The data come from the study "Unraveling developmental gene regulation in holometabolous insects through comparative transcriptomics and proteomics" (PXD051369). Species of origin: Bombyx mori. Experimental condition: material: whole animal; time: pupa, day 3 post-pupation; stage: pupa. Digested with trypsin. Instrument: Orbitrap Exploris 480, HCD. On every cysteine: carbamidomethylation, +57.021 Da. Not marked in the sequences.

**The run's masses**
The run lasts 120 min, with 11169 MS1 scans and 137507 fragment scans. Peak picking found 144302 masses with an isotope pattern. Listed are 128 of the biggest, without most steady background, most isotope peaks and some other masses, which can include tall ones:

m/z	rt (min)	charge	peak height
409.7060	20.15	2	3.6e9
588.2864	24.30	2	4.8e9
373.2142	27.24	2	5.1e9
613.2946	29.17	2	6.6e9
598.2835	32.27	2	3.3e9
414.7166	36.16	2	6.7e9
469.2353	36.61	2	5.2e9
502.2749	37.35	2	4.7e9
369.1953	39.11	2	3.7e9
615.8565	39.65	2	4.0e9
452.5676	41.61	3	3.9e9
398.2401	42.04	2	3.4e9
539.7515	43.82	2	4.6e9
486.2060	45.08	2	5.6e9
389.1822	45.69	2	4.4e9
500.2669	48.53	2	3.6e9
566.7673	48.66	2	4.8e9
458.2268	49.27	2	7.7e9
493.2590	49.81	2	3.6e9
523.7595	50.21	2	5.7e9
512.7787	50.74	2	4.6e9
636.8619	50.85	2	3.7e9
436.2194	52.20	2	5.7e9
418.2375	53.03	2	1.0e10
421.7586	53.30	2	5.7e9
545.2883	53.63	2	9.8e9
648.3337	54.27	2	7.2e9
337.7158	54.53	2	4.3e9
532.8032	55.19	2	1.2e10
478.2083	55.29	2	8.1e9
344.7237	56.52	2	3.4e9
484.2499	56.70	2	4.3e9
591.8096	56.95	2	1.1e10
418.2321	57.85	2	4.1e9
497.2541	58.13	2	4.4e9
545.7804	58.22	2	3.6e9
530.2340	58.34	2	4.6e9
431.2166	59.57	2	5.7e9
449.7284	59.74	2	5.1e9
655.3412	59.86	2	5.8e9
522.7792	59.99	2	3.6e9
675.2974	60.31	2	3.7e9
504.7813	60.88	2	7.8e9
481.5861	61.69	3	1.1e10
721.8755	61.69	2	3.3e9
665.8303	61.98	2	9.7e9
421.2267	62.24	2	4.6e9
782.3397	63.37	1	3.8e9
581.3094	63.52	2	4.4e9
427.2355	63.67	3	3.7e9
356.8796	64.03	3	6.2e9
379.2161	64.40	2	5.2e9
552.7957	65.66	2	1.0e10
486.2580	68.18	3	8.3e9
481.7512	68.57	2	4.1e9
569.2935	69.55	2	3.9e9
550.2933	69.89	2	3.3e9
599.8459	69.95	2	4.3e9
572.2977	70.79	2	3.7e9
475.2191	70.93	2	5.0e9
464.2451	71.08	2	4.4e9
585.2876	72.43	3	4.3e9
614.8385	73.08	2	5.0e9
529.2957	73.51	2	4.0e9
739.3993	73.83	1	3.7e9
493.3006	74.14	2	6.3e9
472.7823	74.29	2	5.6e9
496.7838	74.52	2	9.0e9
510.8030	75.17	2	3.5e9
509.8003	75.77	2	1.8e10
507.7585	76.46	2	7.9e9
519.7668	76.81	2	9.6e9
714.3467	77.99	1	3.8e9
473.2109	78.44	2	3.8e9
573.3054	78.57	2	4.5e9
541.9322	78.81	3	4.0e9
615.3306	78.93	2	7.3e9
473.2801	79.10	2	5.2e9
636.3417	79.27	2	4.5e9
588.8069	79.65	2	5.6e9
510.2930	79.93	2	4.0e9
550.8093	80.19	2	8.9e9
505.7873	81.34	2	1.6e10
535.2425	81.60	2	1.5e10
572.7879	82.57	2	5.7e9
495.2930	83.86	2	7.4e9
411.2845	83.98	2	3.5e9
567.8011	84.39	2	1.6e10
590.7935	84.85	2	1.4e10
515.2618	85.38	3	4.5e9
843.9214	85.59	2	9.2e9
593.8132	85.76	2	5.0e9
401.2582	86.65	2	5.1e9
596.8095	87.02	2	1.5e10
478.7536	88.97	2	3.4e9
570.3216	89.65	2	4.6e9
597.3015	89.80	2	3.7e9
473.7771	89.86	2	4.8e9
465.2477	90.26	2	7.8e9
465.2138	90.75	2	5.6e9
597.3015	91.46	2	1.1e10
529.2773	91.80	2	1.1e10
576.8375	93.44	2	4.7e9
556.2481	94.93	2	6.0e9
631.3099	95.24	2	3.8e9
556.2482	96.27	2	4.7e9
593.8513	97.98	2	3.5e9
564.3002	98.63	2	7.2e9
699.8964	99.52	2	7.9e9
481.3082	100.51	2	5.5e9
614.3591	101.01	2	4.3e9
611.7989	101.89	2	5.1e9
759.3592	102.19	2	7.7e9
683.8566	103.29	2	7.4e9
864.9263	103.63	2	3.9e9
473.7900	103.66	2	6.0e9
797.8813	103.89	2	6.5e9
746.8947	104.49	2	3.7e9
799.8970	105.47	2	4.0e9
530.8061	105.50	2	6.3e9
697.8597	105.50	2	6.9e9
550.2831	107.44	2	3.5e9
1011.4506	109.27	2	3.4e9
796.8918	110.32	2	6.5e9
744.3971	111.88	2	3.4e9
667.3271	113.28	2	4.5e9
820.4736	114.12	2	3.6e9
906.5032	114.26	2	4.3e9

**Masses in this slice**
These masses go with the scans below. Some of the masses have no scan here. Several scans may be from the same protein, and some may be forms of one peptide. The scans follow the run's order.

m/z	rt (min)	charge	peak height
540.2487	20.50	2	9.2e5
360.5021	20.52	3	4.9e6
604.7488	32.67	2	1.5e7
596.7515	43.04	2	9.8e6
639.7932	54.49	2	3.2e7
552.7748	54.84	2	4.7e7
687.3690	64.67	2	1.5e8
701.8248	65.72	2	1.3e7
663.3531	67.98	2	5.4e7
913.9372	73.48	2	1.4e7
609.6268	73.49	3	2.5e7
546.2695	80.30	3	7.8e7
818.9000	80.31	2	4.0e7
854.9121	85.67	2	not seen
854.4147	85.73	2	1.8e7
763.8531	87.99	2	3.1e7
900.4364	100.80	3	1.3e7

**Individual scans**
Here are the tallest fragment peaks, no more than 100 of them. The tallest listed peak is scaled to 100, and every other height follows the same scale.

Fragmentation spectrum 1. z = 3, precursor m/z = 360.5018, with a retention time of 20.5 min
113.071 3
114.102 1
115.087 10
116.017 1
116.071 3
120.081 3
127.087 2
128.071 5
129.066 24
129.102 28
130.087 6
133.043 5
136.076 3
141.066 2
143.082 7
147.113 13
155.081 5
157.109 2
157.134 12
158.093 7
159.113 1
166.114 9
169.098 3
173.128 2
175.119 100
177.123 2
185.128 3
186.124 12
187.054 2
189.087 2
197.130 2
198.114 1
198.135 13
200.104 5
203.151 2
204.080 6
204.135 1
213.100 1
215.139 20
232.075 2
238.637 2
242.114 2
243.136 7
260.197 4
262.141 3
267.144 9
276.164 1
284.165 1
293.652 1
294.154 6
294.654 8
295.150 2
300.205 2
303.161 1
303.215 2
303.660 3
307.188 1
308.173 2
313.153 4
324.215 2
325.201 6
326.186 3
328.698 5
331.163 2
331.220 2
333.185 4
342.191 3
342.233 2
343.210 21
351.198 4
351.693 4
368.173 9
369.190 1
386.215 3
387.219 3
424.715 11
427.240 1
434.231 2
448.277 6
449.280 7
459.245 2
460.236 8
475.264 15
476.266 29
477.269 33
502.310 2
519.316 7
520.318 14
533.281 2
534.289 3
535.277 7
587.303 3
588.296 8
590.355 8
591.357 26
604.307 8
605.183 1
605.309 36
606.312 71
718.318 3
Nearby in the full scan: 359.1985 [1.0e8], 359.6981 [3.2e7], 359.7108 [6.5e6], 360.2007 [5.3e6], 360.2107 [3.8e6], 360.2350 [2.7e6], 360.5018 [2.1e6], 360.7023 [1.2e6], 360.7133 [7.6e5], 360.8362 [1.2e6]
Peak identities: y1 +R (175.12), y2 +R (331.22), y2(2+) (166.11), y4 +SD (533.28), y4(2+) (267.14), y6(2+) +SD (368.17), y7(2+) +L (424.72), y8(2+) +A (460.24), b2 +CA (232.08), y1-H2O (157.11), y1-NH3 (158.09), y6-NH3 (718.32), a1 (133.04), a2 (204.08)
Suggested sequence: CALSDSDRR [near certain]
From: Cuticlin-1 (A0A8R1WID7)

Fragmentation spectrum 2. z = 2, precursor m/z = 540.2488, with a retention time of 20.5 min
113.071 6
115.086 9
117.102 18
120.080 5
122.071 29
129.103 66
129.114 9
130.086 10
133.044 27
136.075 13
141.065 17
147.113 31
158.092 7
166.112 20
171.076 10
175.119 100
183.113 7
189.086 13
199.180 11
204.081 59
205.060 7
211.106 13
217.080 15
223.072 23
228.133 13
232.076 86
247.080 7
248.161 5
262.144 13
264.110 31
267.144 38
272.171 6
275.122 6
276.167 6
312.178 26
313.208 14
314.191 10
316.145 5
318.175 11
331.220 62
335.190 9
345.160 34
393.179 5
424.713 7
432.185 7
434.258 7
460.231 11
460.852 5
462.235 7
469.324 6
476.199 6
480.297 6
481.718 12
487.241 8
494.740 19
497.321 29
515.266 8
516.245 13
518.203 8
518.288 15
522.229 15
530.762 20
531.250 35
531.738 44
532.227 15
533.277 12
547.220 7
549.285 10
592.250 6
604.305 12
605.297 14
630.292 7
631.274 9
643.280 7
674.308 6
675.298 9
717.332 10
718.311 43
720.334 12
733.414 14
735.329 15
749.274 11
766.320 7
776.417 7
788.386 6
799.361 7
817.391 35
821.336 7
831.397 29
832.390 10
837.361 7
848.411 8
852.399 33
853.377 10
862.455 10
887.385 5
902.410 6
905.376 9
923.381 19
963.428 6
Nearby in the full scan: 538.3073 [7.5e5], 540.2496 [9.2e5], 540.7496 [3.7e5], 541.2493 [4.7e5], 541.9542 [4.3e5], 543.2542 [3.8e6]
Same neutral mass as scan 1, at another charge and at about the same time. Shared peaks include scan 1's b2, y1, y2, y4, y4(2+), y7(2+) and y8(2+).
Peak identities: y1 +R (175.12), y2 +R (331.22), y4 +SD (533.28), y4(2+) (267.14), y6 +SD (735.33), y7 +L (848.41), y7(2+) (424.71), y8(2+) +A (460.23), b2 +CA (232.08), b3 +L (345.16), b4 +S (432.19), b5 +D (547.22), b7 +SD (749.27), b8 +R (905.38), y1-NH3 (158.09), y2-H2O (313.21), y2-NH3 (314.19), y4-H2O (515.27), y4-NH3 (516.25), y5-H2O (630.29), y5-NH3 (631.27), y5-NH3(2+) (316.15), y6-H2O (717.33), y6-NH3 (718.31), y7-NH3 (831.40), b8-H2O (887.39), a1 (133.04), a2 (204.08), prec-H2O(2+) (531.25), prec-NH3(2+) (531.74), immonium R (129.11)
Suggested sequence: CALSDSDRR [near certain]
From: Cuticlin-1 (A0A8R1WID7)

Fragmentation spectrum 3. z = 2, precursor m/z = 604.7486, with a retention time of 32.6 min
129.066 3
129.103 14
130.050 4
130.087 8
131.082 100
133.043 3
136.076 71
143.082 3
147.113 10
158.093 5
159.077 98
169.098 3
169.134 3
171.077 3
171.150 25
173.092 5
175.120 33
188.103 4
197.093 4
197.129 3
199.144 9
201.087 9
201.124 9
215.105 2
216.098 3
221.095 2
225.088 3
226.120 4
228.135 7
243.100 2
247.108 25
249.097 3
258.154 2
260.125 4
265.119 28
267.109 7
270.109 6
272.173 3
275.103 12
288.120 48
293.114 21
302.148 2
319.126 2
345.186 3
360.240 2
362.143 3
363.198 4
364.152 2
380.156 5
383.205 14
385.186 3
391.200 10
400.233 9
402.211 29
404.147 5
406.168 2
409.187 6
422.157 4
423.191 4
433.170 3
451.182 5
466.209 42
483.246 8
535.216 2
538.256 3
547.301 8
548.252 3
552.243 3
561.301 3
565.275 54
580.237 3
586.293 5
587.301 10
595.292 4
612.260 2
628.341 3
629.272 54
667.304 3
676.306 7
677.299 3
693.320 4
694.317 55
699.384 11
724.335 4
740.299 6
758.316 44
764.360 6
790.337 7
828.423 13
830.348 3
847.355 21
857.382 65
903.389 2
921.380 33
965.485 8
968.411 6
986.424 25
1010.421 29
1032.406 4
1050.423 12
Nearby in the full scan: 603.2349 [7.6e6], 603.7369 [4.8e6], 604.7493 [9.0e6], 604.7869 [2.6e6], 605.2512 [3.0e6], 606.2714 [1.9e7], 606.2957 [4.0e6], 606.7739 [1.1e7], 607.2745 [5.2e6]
Peak identities: y1 +R (175.12), y3 +SM[Oxidation] (409.19), y4 +G (466.21), y5 +Y (629.27), y6 +E (758.32), y7 +Y (921.38), y8 +E (1050.42), b2 +SA (159.08), b3 +E (288.12), b4 +Y (451.18), y1-NH3 (158.09), y4-CH4SO (402.21), y5-CH4SO (565.28), y6-CH4SO (694.32), y6-H2O (740.30), y7-CH4SO (857.38), y8-CH4SO (986.42), y8-H2O (1032.41), b3-H2O (270.11), b4-H2O (433.17), a2 (131.08), a3 (260.13), a4 (423.19), int AE-CO (173.09), int AE (201.09), int YG (221.10), int EY-CO (265.12), int EY-H2O (275.10), int EY (293.11), int AEY (364.15), int EYE-H2O (404.15), int EYE (422.16), immonium Y (136.08)
Suggested sequence: SAEYEYGSM[Oxidation]R [near certain]
From: Cuticlin-1 (A0A8R1WID7)

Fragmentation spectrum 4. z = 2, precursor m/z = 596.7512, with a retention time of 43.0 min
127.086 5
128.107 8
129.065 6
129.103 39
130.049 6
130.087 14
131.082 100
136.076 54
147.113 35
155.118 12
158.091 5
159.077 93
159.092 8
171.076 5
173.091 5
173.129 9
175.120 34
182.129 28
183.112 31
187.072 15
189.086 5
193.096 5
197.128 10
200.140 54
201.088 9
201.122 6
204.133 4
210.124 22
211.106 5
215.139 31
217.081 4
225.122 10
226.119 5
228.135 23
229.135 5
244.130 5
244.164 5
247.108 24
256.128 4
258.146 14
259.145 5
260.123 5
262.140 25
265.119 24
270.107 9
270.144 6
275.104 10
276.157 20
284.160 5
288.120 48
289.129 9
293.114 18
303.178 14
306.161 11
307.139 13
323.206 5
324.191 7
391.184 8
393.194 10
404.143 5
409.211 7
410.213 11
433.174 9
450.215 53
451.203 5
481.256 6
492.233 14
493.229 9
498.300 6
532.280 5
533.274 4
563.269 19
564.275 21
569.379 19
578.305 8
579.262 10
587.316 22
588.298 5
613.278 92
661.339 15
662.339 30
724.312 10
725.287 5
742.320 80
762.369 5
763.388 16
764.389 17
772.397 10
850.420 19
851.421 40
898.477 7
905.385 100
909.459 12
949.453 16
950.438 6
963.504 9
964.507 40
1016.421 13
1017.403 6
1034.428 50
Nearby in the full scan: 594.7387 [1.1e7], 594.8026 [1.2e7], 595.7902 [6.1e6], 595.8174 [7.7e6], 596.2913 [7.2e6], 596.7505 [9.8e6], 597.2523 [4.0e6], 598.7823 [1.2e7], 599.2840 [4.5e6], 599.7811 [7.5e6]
Relative to scan 3, this peptide measures about 15.99 Da lighter. The peaks in common include scan 3's b2, b3 and y1. Shifted by that mass: that scan's y3 to 393.19, y4 to 450.22, y5 to 613.28, y6 to 742.32, y7 to 905.39.
Peak identities: y1 +R (175.12), y2 +M (306.16), y3 +S (393.19), y4 +G (450.22), y5 +Y (613.28), y5(2+) (307.14), y6 +E (742.32), y7 +Y (905.39), y8 +E (1034.43), b2 +SA (159.08), b3 +E (288.12), y1-NH3 (158.09), y6-H2O (724.31), y8-H2O (1016.42), y8-NH3 (1017.40), b3-H2O (270.11), b4-H2O (433.17), b6-H2O (725.29), a2 (131.08), a3 (260.12), int AE-CO (173.09), int AE (201.09), int EY-CO (265.12), int EY-H2O (275.10), int EY (293.11), immonium Y (136.08)
Suggested sequence: SAEYEYGSMR [near certain]
From: Cuticlin-1 (A0A8R1WID7)
Probably mixed in: QVISTVATDEK/2 at m/z 595.82, with y1 (147.11), b2 (228.14), y2 (276.16), y3 (391.18), y4 (492.23), y5 (563.27), y6 (662.34), y7 (763.39), y8 (850.42), y9 (963.50)

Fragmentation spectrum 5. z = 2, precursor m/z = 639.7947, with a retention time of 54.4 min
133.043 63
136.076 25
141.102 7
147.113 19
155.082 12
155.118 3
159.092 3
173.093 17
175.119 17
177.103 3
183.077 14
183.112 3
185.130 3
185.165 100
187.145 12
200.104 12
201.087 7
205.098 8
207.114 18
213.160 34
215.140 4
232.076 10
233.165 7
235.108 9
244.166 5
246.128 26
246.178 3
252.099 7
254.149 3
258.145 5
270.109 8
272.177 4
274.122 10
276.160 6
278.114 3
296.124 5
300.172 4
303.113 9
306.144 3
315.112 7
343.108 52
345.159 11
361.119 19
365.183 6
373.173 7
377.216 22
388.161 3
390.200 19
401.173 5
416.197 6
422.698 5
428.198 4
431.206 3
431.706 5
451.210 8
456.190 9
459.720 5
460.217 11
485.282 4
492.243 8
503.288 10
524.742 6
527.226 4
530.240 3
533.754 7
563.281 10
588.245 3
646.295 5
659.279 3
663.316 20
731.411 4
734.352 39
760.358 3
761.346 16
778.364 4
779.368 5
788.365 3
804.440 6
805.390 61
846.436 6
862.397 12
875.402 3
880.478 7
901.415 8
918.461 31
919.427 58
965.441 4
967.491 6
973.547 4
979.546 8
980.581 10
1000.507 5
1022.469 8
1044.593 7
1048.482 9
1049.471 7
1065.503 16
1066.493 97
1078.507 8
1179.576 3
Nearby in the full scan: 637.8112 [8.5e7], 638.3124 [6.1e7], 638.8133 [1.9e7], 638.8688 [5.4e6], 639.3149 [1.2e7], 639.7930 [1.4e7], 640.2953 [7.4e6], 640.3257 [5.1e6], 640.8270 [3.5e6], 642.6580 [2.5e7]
Peak identities: y1 +K (147.11), y3 +NE (390.20), y4 +L (503.29), y5 +C (663.32), y6 +A (734.35), y7 +A (805.39), y9 +CL (1078.51), b2 +EA (201.09), b3 +C (361.12), y2-H2O (258.15), y3-NH3 (373.17), y5-NH3 (646.30), y7-NH3 (788.37), b2-H2O (183.08), b3-H2O (343.11), b4-H2O (456.19), b5-H2O (527.23), a2 (173.09), int AAC (303.11), int ACL (345.16), int ACLA (416.20), immonium C(cam) (133.04)
Suggested sequence: EACLAACLNEK [near certain]
From: Cuticlin-1 (A0A8R1WID7)

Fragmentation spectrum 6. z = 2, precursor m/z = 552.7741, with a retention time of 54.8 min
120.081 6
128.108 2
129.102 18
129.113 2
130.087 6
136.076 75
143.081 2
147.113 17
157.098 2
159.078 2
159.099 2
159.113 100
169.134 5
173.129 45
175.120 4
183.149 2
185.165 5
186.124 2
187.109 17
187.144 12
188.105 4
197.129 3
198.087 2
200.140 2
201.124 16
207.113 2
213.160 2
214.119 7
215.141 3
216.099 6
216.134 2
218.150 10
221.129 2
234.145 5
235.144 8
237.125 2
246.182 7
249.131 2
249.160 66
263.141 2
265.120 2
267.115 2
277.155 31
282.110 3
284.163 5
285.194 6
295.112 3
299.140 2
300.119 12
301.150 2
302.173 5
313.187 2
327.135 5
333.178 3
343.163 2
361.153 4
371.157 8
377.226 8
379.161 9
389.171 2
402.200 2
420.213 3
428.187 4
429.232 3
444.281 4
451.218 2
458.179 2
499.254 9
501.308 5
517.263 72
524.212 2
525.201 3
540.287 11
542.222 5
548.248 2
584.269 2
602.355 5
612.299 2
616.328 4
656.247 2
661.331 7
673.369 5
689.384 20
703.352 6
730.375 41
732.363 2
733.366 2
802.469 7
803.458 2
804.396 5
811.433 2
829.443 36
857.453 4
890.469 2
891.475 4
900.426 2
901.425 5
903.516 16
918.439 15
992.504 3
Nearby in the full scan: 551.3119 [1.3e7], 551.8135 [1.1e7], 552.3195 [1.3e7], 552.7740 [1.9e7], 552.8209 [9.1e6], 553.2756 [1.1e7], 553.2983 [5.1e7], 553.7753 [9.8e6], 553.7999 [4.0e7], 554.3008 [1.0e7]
Peak identities: y1 +K (147.11), y2 +V (246.18), y3 +M (377.23), y4 +Y (540.29), y5 +Y (703.35), y6 +T (804.40), y7 +N (918.44), b2 +SV (187.11), b3 +N (301.15), b4 +T (402.20), y1-H2O (129.10), y1-NH3 (130.09), y7-H2O (900.43), a2 (159.11), int NTY-H2O (361.15), int NTY (379.16), int TYY (428.19), int YYM (458.18), immonium Y (136.08)
Suggested sequence: SVNTYYMVK [near certain]
From: Cuticlin-1 (A0A8R1WID7)
Probably mixed in: LYVGGVPSDAK/2 at m/z 553.30, with y2 (218.15), b2 (277.16), y3 (333.18), y4 (420.21), y5 (517.26), y6 (616.33), y8 (730.38), y9 (829.44), y10 (992.50)

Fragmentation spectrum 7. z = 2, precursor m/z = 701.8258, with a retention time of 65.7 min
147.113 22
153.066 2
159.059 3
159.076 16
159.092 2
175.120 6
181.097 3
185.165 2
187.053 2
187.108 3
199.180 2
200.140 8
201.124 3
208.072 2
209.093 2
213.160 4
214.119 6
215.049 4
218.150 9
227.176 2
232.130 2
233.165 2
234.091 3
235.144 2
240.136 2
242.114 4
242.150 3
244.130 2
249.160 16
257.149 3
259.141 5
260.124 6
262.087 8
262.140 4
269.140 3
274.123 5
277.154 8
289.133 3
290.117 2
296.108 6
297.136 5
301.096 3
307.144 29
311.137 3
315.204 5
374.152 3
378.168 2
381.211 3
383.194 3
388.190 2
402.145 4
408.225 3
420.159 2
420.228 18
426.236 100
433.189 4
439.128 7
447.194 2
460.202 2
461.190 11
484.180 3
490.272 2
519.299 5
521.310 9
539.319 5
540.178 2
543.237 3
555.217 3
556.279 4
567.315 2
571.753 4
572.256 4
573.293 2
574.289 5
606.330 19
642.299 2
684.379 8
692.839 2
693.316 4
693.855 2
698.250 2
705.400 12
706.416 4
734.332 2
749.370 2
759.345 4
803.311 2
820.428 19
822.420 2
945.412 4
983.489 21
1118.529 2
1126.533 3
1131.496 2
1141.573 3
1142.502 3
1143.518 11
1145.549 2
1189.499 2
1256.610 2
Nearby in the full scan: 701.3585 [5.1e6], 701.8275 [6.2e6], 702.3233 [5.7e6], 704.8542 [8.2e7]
Peak identities: y1 +K (147.11), y2 +C (307.14), y3 +L (420.23), y4 +V (519.30), y5 +S (606.33), y6 +V (705.40), y7 +D (820.43), y8 +Y (983.49), y9 +C (1143.52), y9(2+) (572.26), b2 +TG (159.08), b3 +T (260.12), b4 +C (420.16), b6 +YD (698.25), y2-H2O (289.13), y2-NH3 (290.12), y11-H2O(2+) (642.30), b3-H2O (242.11), b4-H2O (402.15), a3 (232.13), prec-NH3(2+) (693.32), int YDV (378.17), int CYD (439.13), int TCYD (540.18)
Suggested sequence: TGTCYDVSVLCK [very likely]
From: Cuticlin-1 (A0A8R1WID7)

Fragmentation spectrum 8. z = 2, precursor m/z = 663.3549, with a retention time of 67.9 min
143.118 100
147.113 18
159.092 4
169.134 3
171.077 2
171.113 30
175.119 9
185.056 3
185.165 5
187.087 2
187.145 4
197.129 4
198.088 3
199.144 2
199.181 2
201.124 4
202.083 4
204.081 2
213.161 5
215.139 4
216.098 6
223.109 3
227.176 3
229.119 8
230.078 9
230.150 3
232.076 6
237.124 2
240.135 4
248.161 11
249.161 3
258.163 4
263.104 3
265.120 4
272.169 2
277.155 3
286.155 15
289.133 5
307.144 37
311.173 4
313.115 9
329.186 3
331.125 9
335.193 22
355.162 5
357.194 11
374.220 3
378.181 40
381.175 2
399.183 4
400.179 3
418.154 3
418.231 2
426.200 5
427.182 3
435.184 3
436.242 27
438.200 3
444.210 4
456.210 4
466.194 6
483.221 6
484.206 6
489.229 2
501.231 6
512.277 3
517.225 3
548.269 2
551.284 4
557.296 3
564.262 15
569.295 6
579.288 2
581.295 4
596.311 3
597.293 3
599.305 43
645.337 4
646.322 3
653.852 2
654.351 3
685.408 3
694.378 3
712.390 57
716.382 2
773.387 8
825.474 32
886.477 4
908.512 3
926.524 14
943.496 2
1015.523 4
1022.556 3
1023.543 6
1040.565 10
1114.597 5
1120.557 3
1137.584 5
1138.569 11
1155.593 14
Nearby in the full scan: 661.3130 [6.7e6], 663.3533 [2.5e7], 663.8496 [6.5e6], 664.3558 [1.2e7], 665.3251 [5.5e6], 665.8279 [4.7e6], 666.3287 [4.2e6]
Peak identities: y1 +K (147.11), y2 +T (248.16), y3 +S (335.19), y4 +T (436.24), y5 +Y (599.31), y6 +I (712.39), y7 +I (825.47), y8 +T (926.52), y9 +N (1040.57), y10 +D (1155.59), b2 +GL (171.11), b5 +DNT (501.23), y2-H2O (230.15), y4-H2O (418.23), y5-H2O (581.30), y6-H2O (694.38), y8-H2O (908.51), y9-H2O (1022.56), y9-NH3 (1023.54), y9-NH3(2+) (512.28), y10-H2O (1137.58), y10-NH3 (1138.57), y10-H2O(2+) (569.30), b5-H2O (483.22), b5-NH3 (484.21), b6-H2O (596.31), b6-NH3 (597.29), a2 (143.12), prec-H2O(2+) (654.35), int TI-CO (187.15), int TI-H2O (197.13), int NT-H2O (198.09), int II-CO (199.18), int LD-CO (201.12), int DN-CO (202.08), int TI (215.14), int NT (216.10), int II (227.18), int LD (229.12), int DN (230.08), int YT-CO (237.12), int IY-CO (249.16), int YT (265.12), int IY (277.16), int NTI-H2O (311.17), int DNT-H2O (313.12), int NTI (329.19), int DNT (331.13), int LDNT (444.21)
Suggested sequence: GLDNTIIYTSTK [near certain]
From: Cuticlin-1 (A0A8R1WID7)

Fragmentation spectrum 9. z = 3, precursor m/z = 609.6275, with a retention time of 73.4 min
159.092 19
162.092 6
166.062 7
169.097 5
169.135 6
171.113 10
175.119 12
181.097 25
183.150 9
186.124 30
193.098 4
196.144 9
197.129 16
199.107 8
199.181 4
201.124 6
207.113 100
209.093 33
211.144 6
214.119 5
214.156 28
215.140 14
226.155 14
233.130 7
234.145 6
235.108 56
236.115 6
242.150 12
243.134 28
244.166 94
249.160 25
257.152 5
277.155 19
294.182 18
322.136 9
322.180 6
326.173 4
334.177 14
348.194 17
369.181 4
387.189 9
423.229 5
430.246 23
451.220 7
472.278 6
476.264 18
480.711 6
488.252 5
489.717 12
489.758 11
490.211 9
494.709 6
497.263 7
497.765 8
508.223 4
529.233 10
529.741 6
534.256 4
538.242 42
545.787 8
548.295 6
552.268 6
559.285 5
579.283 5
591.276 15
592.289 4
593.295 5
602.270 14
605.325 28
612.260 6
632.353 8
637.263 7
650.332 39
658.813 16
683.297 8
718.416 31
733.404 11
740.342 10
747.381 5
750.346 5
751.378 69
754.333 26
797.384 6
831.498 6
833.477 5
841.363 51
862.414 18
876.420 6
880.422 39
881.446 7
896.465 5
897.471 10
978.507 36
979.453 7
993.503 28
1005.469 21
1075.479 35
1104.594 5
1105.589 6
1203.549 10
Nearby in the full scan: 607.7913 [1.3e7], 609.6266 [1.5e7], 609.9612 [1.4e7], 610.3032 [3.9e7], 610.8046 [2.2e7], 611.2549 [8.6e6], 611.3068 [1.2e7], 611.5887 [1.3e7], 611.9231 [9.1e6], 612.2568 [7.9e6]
Peak identities: y1 +R (175.12), y4 +YNC (612.26), y5 +A (683.30), y6 +A (754.33), y7 +S (841.36), y8(2+) +H (489.72), y9 +P (1075.48), y9(2+) (538.24), y11 +GA (1203.55), y11(2+) (602.27), y12(2+) +L (658.81), y13(2+) +Y (740.34), b2 +SF (235.11), b3 +L (348.19), y8-H2O(2+) (480.71), y9-H2O(2+) (529.23), a2 (207.11), int LGA (242.15), int YLG (334.18)
Suggested sequence: SFLYLGAPHSAAYNCR [near certain]
From: Cuticlin-1 (A0A8R1WID7)
Probably mixed in: LGTDILGSVQSK/2 at m/z 609.34, with b2 (171.11), y2 (234.15), b4 (387.19), y6 (605.33), y7 (718.42), y8 (831.50), y11 (1104.59)

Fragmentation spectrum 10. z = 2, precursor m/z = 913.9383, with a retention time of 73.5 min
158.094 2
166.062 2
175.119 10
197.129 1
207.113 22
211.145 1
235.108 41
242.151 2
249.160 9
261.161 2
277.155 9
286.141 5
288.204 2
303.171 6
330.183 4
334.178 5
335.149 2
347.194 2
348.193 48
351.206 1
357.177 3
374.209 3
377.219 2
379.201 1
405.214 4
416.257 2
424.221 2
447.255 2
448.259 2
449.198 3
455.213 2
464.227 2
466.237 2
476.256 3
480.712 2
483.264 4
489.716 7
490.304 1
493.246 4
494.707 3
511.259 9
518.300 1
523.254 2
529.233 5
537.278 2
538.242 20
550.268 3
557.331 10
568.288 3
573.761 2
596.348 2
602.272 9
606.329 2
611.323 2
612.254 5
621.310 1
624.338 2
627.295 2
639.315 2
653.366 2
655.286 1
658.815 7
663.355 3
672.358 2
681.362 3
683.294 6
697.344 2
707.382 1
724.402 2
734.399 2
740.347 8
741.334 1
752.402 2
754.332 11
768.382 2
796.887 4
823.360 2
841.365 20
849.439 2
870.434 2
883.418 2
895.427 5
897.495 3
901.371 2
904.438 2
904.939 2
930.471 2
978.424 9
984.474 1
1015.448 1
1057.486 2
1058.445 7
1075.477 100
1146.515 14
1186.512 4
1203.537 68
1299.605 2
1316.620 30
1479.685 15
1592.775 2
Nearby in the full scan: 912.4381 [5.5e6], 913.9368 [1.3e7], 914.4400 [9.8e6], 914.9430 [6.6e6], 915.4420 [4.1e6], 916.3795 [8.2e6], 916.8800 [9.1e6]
The same neutral mass as scan 9, at another charge and at about the same time. The peaks in common include that scan's y7, y8(2+), y9, y9(2+), y11, y11(2+), y12(2+) and y13(2+).
Peak identities: y1 +R (175.12), y2 +C (335.15), y3 +N (449.20), y4 +Y (612.25), y5 +A (683.29), y6 +A (754.33), y7 +S (841.37), y8 +H (978.42), y8(2+) (489.72), y9 +P (1075.48), y9(2+) (538.24), y10 +A (1146.52), y10(2+) (573.76), y11 +G (1203.54), y11(2+) (602.27), y12 +L (1316.62), y12(2+) (658.82), y13 +Y (1479.69), y13(2+) (740.35), y14 +L (1592.78), y14(2+) (796.89), b2 +SF (235.11), b3 +L (348.19), b4 +Y (511.26), b5 +L (624.34), b6 +G (681.36), b7 +A (752.40), b10(2+) +PHS (537.28), y1-NH3 (158.09), y7-H2O (823.36), y8-H2O(2+) (480.71), y9-NH3 (1058.45), y9-H2O(2+) (529.23), y11-NH3 (1186.51), y12-NH3 (1299.61), b3-H2O (330.18), b4-H2O (493.25), b5-H2O (606.33), b6-H2O (663.36), a2 (207.11), a4 (483.26), a5 (596.35), a6 (653.37), a7 (724.40), prec-H2O(2+) (904.94), int LGA (242.15), int LY-CO (249.16), int FL (261.16), int LY (277.16), int YLG (334.18), int YLGA (405.21), int PHSAA (464.23)
Suggested sequence: SFLYLGAPHSAAYNCR [near certain]
From: Cuticlin-1 (A0A8R1WID7)

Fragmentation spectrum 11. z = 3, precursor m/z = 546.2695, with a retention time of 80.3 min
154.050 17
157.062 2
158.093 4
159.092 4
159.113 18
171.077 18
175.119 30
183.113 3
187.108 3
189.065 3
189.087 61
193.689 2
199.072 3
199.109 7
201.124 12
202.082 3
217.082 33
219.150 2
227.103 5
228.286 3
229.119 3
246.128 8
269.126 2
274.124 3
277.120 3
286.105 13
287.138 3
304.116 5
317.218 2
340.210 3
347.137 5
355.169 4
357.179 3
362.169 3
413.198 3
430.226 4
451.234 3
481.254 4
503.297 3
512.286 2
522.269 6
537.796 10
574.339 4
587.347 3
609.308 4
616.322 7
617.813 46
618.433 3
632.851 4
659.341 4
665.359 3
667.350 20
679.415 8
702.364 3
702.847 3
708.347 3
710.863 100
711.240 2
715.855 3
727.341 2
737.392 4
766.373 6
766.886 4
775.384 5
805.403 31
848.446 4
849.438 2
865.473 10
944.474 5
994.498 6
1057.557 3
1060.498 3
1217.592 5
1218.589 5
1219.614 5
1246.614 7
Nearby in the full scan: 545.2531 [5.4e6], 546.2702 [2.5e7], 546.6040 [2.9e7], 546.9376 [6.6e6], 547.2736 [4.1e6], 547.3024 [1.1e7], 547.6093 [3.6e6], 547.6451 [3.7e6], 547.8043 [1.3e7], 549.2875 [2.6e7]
Peak identities: y1 +R (175.12), y3 +FE (451.23), y4 +A (522.27), y5 +W (708.35), y6 +P (805.40), y7(2+) +R (481.25), y8(2+) +L (537.80), y9(2+) +C (617.81), y10(2+) +V (667.35), y11(2+) +S (710.86), y12(2+) +E (775.38), b2 +SE (217.08), b3 +S (304.12), y1-NH3 (158.09), y2-NH3 (287.14), y7-NH3 (944.47), y8-NH3 (1057.56), y9-NH3 (1217.59), y12-H2O(2+) (766.37), b2-H2O (199.07), b3-H2O (286.11), a2 (189.09), int SV-CO (159.11), int SV (187.11), int CL-CO (246.13), int CL (274.12), int FE (277.12), int SVC (347.14), int CLR (430.23), immonium W (159.09), y9-NH3+i (1218.59)
Suggested sequence: SESVCLRPWAFER [near certain]
From: Cuticlin-1 (A0A8R1WID7)

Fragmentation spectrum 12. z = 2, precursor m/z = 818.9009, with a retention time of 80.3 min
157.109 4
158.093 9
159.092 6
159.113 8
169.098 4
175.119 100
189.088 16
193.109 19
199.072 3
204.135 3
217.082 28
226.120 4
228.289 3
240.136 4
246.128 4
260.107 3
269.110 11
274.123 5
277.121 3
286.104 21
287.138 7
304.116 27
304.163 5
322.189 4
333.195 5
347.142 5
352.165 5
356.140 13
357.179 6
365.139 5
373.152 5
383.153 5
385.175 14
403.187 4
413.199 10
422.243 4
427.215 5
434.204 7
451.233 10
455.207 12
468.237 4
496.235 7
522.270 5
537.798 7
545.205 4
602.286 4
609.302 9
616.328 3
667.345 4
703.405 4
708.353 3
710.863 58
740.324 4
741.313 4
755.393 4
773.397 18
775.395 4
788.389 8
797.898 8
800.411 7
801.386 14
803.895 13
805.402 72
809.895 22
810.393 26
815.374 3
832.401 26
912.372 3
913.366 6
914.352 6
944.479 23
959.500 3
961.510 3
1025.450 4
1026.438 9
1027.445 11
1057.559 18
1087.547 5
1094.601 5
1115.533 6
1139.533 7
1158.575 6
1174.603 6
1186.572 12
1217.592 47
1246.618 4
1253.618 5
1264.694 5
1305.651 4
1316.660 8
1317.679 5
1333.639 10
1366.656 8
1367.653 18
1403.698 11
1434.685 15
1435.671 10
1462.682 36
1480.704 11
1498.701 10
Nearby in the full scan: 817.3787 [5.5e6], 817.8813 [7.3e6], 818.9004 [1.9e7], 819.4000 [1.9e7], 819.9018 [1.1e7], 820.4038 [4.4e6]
The same neutral mass as scan 11, in a different charge state and at about the same time. Recurring here: scan 11's y1, y3, y4, y5, y6, y8(2+), y10(2+) and y11(2+).
Peak identities: y1 +R (175.12), y2 +E (304.16), y3 +F (451.23), y4 +A (522.27), y5 +W (708.35), y6 +P (805.40), y7 +R (961.51), y8(2+) +L (537.80), y10(2+) +VC (667.35), y11(2+) +S (710.86), b2 +SE (217.08), b3 +S (304.12), b4 +V (403.19), b7 +CLR (832.40), b9 +PW (1115.53), b10 +A (1186.57), b11 +F (1333.64), b12 +E (1462.68), y1-H2O (157.11), y1-NH3 (158.09), y2-NH3 (287.14), y3-NH3 (434.20), y7-NH3 (944.48), y8-NH3 (1057.56), y9-NH3 (1217.59), y9-NH3(2+) (609.30), y10-NH3 (1316.66), y11-NH3 (1403.70), b2-H2O (199.07), b3-H2O (286.10), b4-H2O (385.18), b5-H2O (545.21), b7-NH3 (815.37), a2 (189.09), a10 (1158.58), a11 (1305.65), a12 (1434.69), prec-H2O(2+) (809.90), prec-NH3(2+) (810.39), int CL-CO (246.13), int VC (260.11), int CL (274.12), int FE (277.12), int SVC (347.14), immonium W (159.09)
Suggested sequence: SESVCLRPWAFER [near certain]
From: Cuticlin-1 (A0A8R1WID7)

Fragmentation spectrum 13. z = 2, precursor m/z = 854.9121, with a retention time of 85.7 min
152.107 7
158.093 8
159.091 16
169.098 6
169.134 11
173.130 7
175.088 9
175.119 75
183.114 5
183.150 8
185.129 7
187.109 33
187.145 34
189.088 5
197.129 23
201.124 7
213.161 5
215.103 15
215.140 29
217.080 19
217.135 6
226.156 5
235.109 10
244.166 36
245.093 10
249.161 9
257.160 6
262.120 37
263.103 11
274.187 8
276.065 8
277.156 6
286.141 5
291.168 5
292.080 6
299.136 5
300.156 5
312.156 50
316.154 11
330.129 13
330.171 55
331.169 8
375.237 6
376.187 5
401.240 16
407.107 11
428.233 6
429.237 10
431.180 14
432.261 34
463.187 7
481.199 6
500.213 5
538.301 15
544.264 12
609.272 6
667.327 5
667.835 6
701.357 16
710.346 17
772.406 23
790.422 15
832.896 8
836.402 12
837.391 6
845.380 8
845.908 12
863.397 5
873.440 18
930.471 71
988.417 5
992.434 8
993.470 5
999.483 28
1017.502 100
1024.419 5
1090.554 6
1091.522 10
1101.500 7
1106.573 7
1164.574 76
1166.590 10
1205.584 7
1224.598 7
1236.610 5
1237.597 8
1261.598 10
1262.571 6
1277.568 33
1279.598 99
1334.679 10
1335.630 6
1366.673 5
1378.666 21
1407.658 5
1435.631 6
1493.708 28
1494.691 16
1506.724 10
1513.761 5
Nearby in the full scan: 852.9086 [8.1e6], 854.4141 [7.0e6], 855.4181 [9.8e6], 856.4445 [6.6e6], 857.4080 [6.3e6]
Peak identities: y1 +R (175.12), y2 +V (274.19), y3 +T (375.24), y4 +Y (538.30), y5 +Y (701.36), y6 +A (772.41), y7 +T (873.44), y8 +G (930.47), y9 +S (1017.50), y10 +F (1164.57), y11 +D (1279.60), y12 +V (1378.67), y13 +D (1493.71), b2 +LT (215.14), b3 +D (330.17), b4 +V (429.24), b5 +D (544.26), y1-NH3 (158.09), y2-NH3 (257.16), y9-H2O (999.48), y11-H2O (1261.60), y11-NH3 (1262.57), b2-H2O (197.13), b3-H2O (312.16), a2 (187.15), a4 (401.24), prec-NH3(2+) (845.91), int TV-CO (173.13), int TV-H2O (183.11), int DV-CO (187.11), int TV (201.12), int DV (215.10), int FS (235.11), int DF (263.10), int DVD (330.13), int TDVD (431.18)
Suggested sequence: LTDVDFSGTAYYTVR with an M+1 precursor [very likely]
From: Cuticlin-1 (A0A8R1WID7)

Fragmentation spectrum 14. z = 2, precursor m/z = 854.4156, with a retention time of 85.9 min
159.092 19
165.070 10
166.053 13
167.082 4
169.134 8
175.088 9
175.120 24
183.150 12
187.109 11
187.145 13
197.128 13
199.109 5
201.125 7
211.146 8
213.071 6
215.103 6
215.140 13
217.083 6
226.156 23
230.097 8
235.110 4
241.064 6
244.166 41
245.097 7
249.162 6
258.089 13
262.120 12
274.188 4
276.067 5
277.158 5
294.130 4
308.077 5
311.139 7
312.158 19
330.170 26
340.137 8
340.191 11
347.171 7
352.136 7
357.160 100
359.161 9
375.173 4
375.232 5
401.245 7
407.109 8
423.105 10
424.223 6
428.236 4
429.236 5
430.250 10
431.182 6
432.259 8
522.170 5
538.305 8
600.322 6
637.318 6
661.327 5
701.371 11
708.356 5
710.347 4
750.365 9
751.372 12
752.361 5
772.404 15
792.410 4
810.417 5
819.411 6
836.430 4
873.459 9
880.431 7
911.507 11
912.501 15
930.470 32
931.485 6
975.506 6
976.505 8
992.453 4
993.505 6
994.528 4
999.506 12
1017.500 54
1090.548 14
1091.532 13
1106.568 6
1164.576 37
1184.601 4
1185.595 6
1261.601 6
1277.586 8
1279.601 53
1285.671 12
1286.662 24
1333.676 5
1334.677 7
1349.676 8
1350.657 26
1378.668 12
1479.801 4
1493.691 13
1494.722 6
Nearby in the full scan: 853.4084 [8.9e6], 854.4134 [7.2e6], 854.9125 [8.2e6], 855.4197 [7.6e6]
Peak identities: y1 +R (175.12), y2 +V (274.19), y3 +T (375.23), y4 +Y (538.31), y5 +Y (701.37), y6 +A (772.40), y7 +T (873.46), y8 +G (930.47), y9 +S (1017.50), y10 +F (1164.58), y11 +D (1279.60), y12 +V (1378.67), y13 +D (1493.69), b2 +LT (215.14), b3 +D (330.17), b4 +V (429.24), y9-H2O (999.51), y11-H2O (1261.60), b2-H2O (197.13), b3-H2O (312.16), a2 (187.15), int TDVD (431.18)
Suggested sequence: LTDVDFSGTAYYTVR [near certain]
From: Cuticlin-1 (A0A8R1WID7)

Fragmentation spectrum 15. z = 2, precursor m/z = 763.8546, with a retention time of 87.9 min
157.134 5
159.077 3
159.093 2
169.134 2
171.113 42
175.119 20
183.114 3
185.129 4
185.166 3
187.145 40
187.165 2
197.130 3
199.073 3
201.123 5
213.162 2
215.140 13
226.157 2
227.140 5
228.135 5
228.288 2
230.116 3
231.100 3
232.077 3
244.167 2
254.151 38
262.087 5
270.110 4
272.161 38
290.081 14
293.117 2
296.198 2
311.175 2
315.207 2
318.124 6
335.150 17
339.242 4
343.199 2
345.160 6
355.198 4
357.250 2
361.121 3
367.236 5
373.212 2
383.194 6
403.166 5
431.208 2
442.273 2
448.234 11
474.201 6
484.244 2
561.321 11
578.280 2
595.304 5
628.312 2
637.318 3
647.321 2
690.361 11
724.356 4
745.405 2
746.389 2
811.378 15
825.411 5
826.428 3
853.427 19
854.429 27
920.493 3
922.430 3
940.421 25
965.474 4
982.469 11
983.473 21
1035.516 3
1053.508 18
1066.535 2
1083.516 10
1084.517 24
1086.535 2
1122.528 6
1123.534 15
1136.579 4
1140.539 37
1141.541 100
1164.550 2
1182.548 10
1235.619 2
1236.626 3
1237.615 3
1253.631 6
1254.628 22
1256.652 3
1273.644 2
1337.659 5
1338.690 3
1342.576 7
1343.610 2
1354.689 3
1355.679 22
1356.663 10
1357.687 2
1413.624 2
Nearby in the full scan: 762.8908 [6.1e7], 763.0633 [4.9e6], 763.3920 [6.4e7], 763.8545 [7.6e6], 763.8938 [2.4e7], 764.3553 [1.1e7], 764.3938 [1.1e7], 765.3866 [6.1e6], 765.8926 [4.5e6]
Peak identities: y1 +R (175.12), y2 +C (335.15), y3 +L (448.23), y4 +F (595.30), y6 +SE (811.38), y7 +E (940.42), y8 +I (1053.51), y9 +E (1182.55), y10 +C (1342.58), y11 +A (1413.62), b2 +LA (185.13), b3 +C (345.16), b4 +E (474.20), y2-NH3 (318.12), y3-NH3 (431.21), y4-NH3 (578.28), a2 (157.13)
Suggested sequence: LACEIESEFLCR [near certain]
From: Cuticlin-1 (A0A8R1WID7)
Probably mixed in: AVTLGTEYELICR/2 at m/z 762.89, with b2 (171.11), b3 (272.16), y4 (561.32), y5 (690.36), y6 (853.43), y7 (982.47), y8 (1083.52), y9 (1140.54), y10 (1253.63)

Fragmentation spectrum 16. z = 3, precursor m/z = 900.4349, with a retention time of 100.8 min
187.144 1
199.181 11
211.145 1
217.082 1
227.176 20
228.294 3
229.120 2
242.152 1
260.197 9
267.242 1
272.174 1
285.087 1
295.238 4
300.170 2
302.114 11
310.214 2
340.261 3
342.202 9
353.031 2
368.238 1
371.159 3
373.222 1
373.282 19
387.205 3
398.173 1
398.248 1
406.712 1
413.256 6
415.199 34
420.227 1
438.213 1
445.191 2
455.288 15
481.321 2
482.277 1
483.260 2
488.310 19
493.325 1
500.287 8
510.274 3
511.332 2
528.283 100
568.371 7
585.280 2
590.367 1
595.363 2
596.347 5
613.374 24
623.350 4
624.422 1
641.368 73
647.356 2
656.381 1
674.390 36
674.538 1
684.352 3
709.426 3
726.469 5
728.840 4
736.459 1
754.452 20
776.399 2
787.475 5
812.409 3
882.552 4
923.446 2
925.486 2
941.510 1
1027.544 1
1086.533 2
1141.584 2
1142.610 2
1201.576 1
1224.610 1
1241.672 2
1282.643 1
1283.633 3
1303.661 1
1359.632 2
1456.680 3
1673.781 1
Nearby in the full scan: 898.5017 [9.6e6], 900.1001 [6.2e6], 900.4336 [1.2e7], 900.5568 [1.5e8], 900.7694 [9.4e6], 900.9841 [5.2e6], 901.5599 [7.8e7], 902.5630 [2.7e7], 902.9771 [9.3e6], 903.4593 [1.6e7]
Peak identities: y2 +LK (260.20), y3 +C (420.23), y5 +NL (647.36), y6 +E (776.40), y8 +YF (1086.53), y9 +D (1201.58), y11 +GT (1359.63), y12 +P (1456.68), y12(2+) (728.84), b4 (438.21), b5 +F (585.28), b6 +V (684.35), b7 +Q (812.41), b7(2+) (406.71), b8 +L (925.49), b10 +TD (1141.58), b11-H2O (1224.61)
Suggested sequence: TAQHFVQLTDTPGTDYFENLCLK with an M+1 precursor [very likely]
From: Cuticlin-1 (A0A8R1WID7)

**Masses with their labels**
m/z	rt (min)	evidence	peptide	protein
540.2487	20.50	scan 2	CALSDSDRR	Cuticlin-1 (A0A8R1WID7)
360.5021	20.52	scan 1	CALSDSDRR	Cuticlin-1 (A0A8R1WID7)
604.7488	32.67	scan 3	SAEYEYGSM[Oxidation]R	Cuticlin-1 (A0A8R1WID7)
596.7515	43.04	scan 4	SAEYEYGSMR	Cuticlin-1 (A0A8R1WID7)
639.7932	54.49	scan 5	EACLAACLNEK	Cuticlin-1 (A0A8R1WID7)
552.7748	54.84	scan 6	SVNTYYMVK	Cuticlin-1 (A0A8R1WID7)
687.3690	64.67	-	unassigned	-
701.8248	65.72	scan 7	TGTCYDVSVLCK	Cuticlin-1 (A0A8R1WID7)
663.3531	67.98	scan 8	GLDNTIIYTSTK	Cuticlin-1 (A0A8R1WID7)
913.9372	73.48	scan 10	SFLYLGAPHSAAYNCR	Cuticlin-1 (A0A8R1WID7)
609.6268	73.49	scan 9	SFLYLGAPHSAAYNCR	Cuticlin-1 (A0A8R1WID7)
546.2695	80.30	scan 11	SESVCLRPWAFER	Cuticlin-1 (A0A8R1WID7)
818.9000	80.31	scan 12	SESVCLRPWAFER	Cuticlin-1 (A0A8R1WID7)
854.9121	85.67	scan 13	LTDVDFSGTAYYTVR with an M+1 precursor	Cuticlin-1 (A0A8R1WID7)
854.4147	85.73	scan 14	LTDVDFSGTAYYTVR	Cuticlin-1 (A0A8R1WID7)
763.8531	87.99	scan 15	LACEIESEFLCR	Cuticlin-1 (A0A8R1WID7)
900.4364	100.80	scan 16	TAQHFVQLTDTPGTDYFENLCLK with an M+1 precursor	Cuticlin-1 (A0A8R1WID7)

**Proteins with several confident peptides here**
- Scans 1, 2, 3, 4, 5, 6, 7, 8, 9, 10, 11, 12, 13, 14, 15 and 16: 11 peptides of Cuticlin-1 (A0A8R1WID7). These scans cover residues 31-45, 100-108, 113-125, 133-155, 161-202, 249-276 and 353-364 of its 704 residues.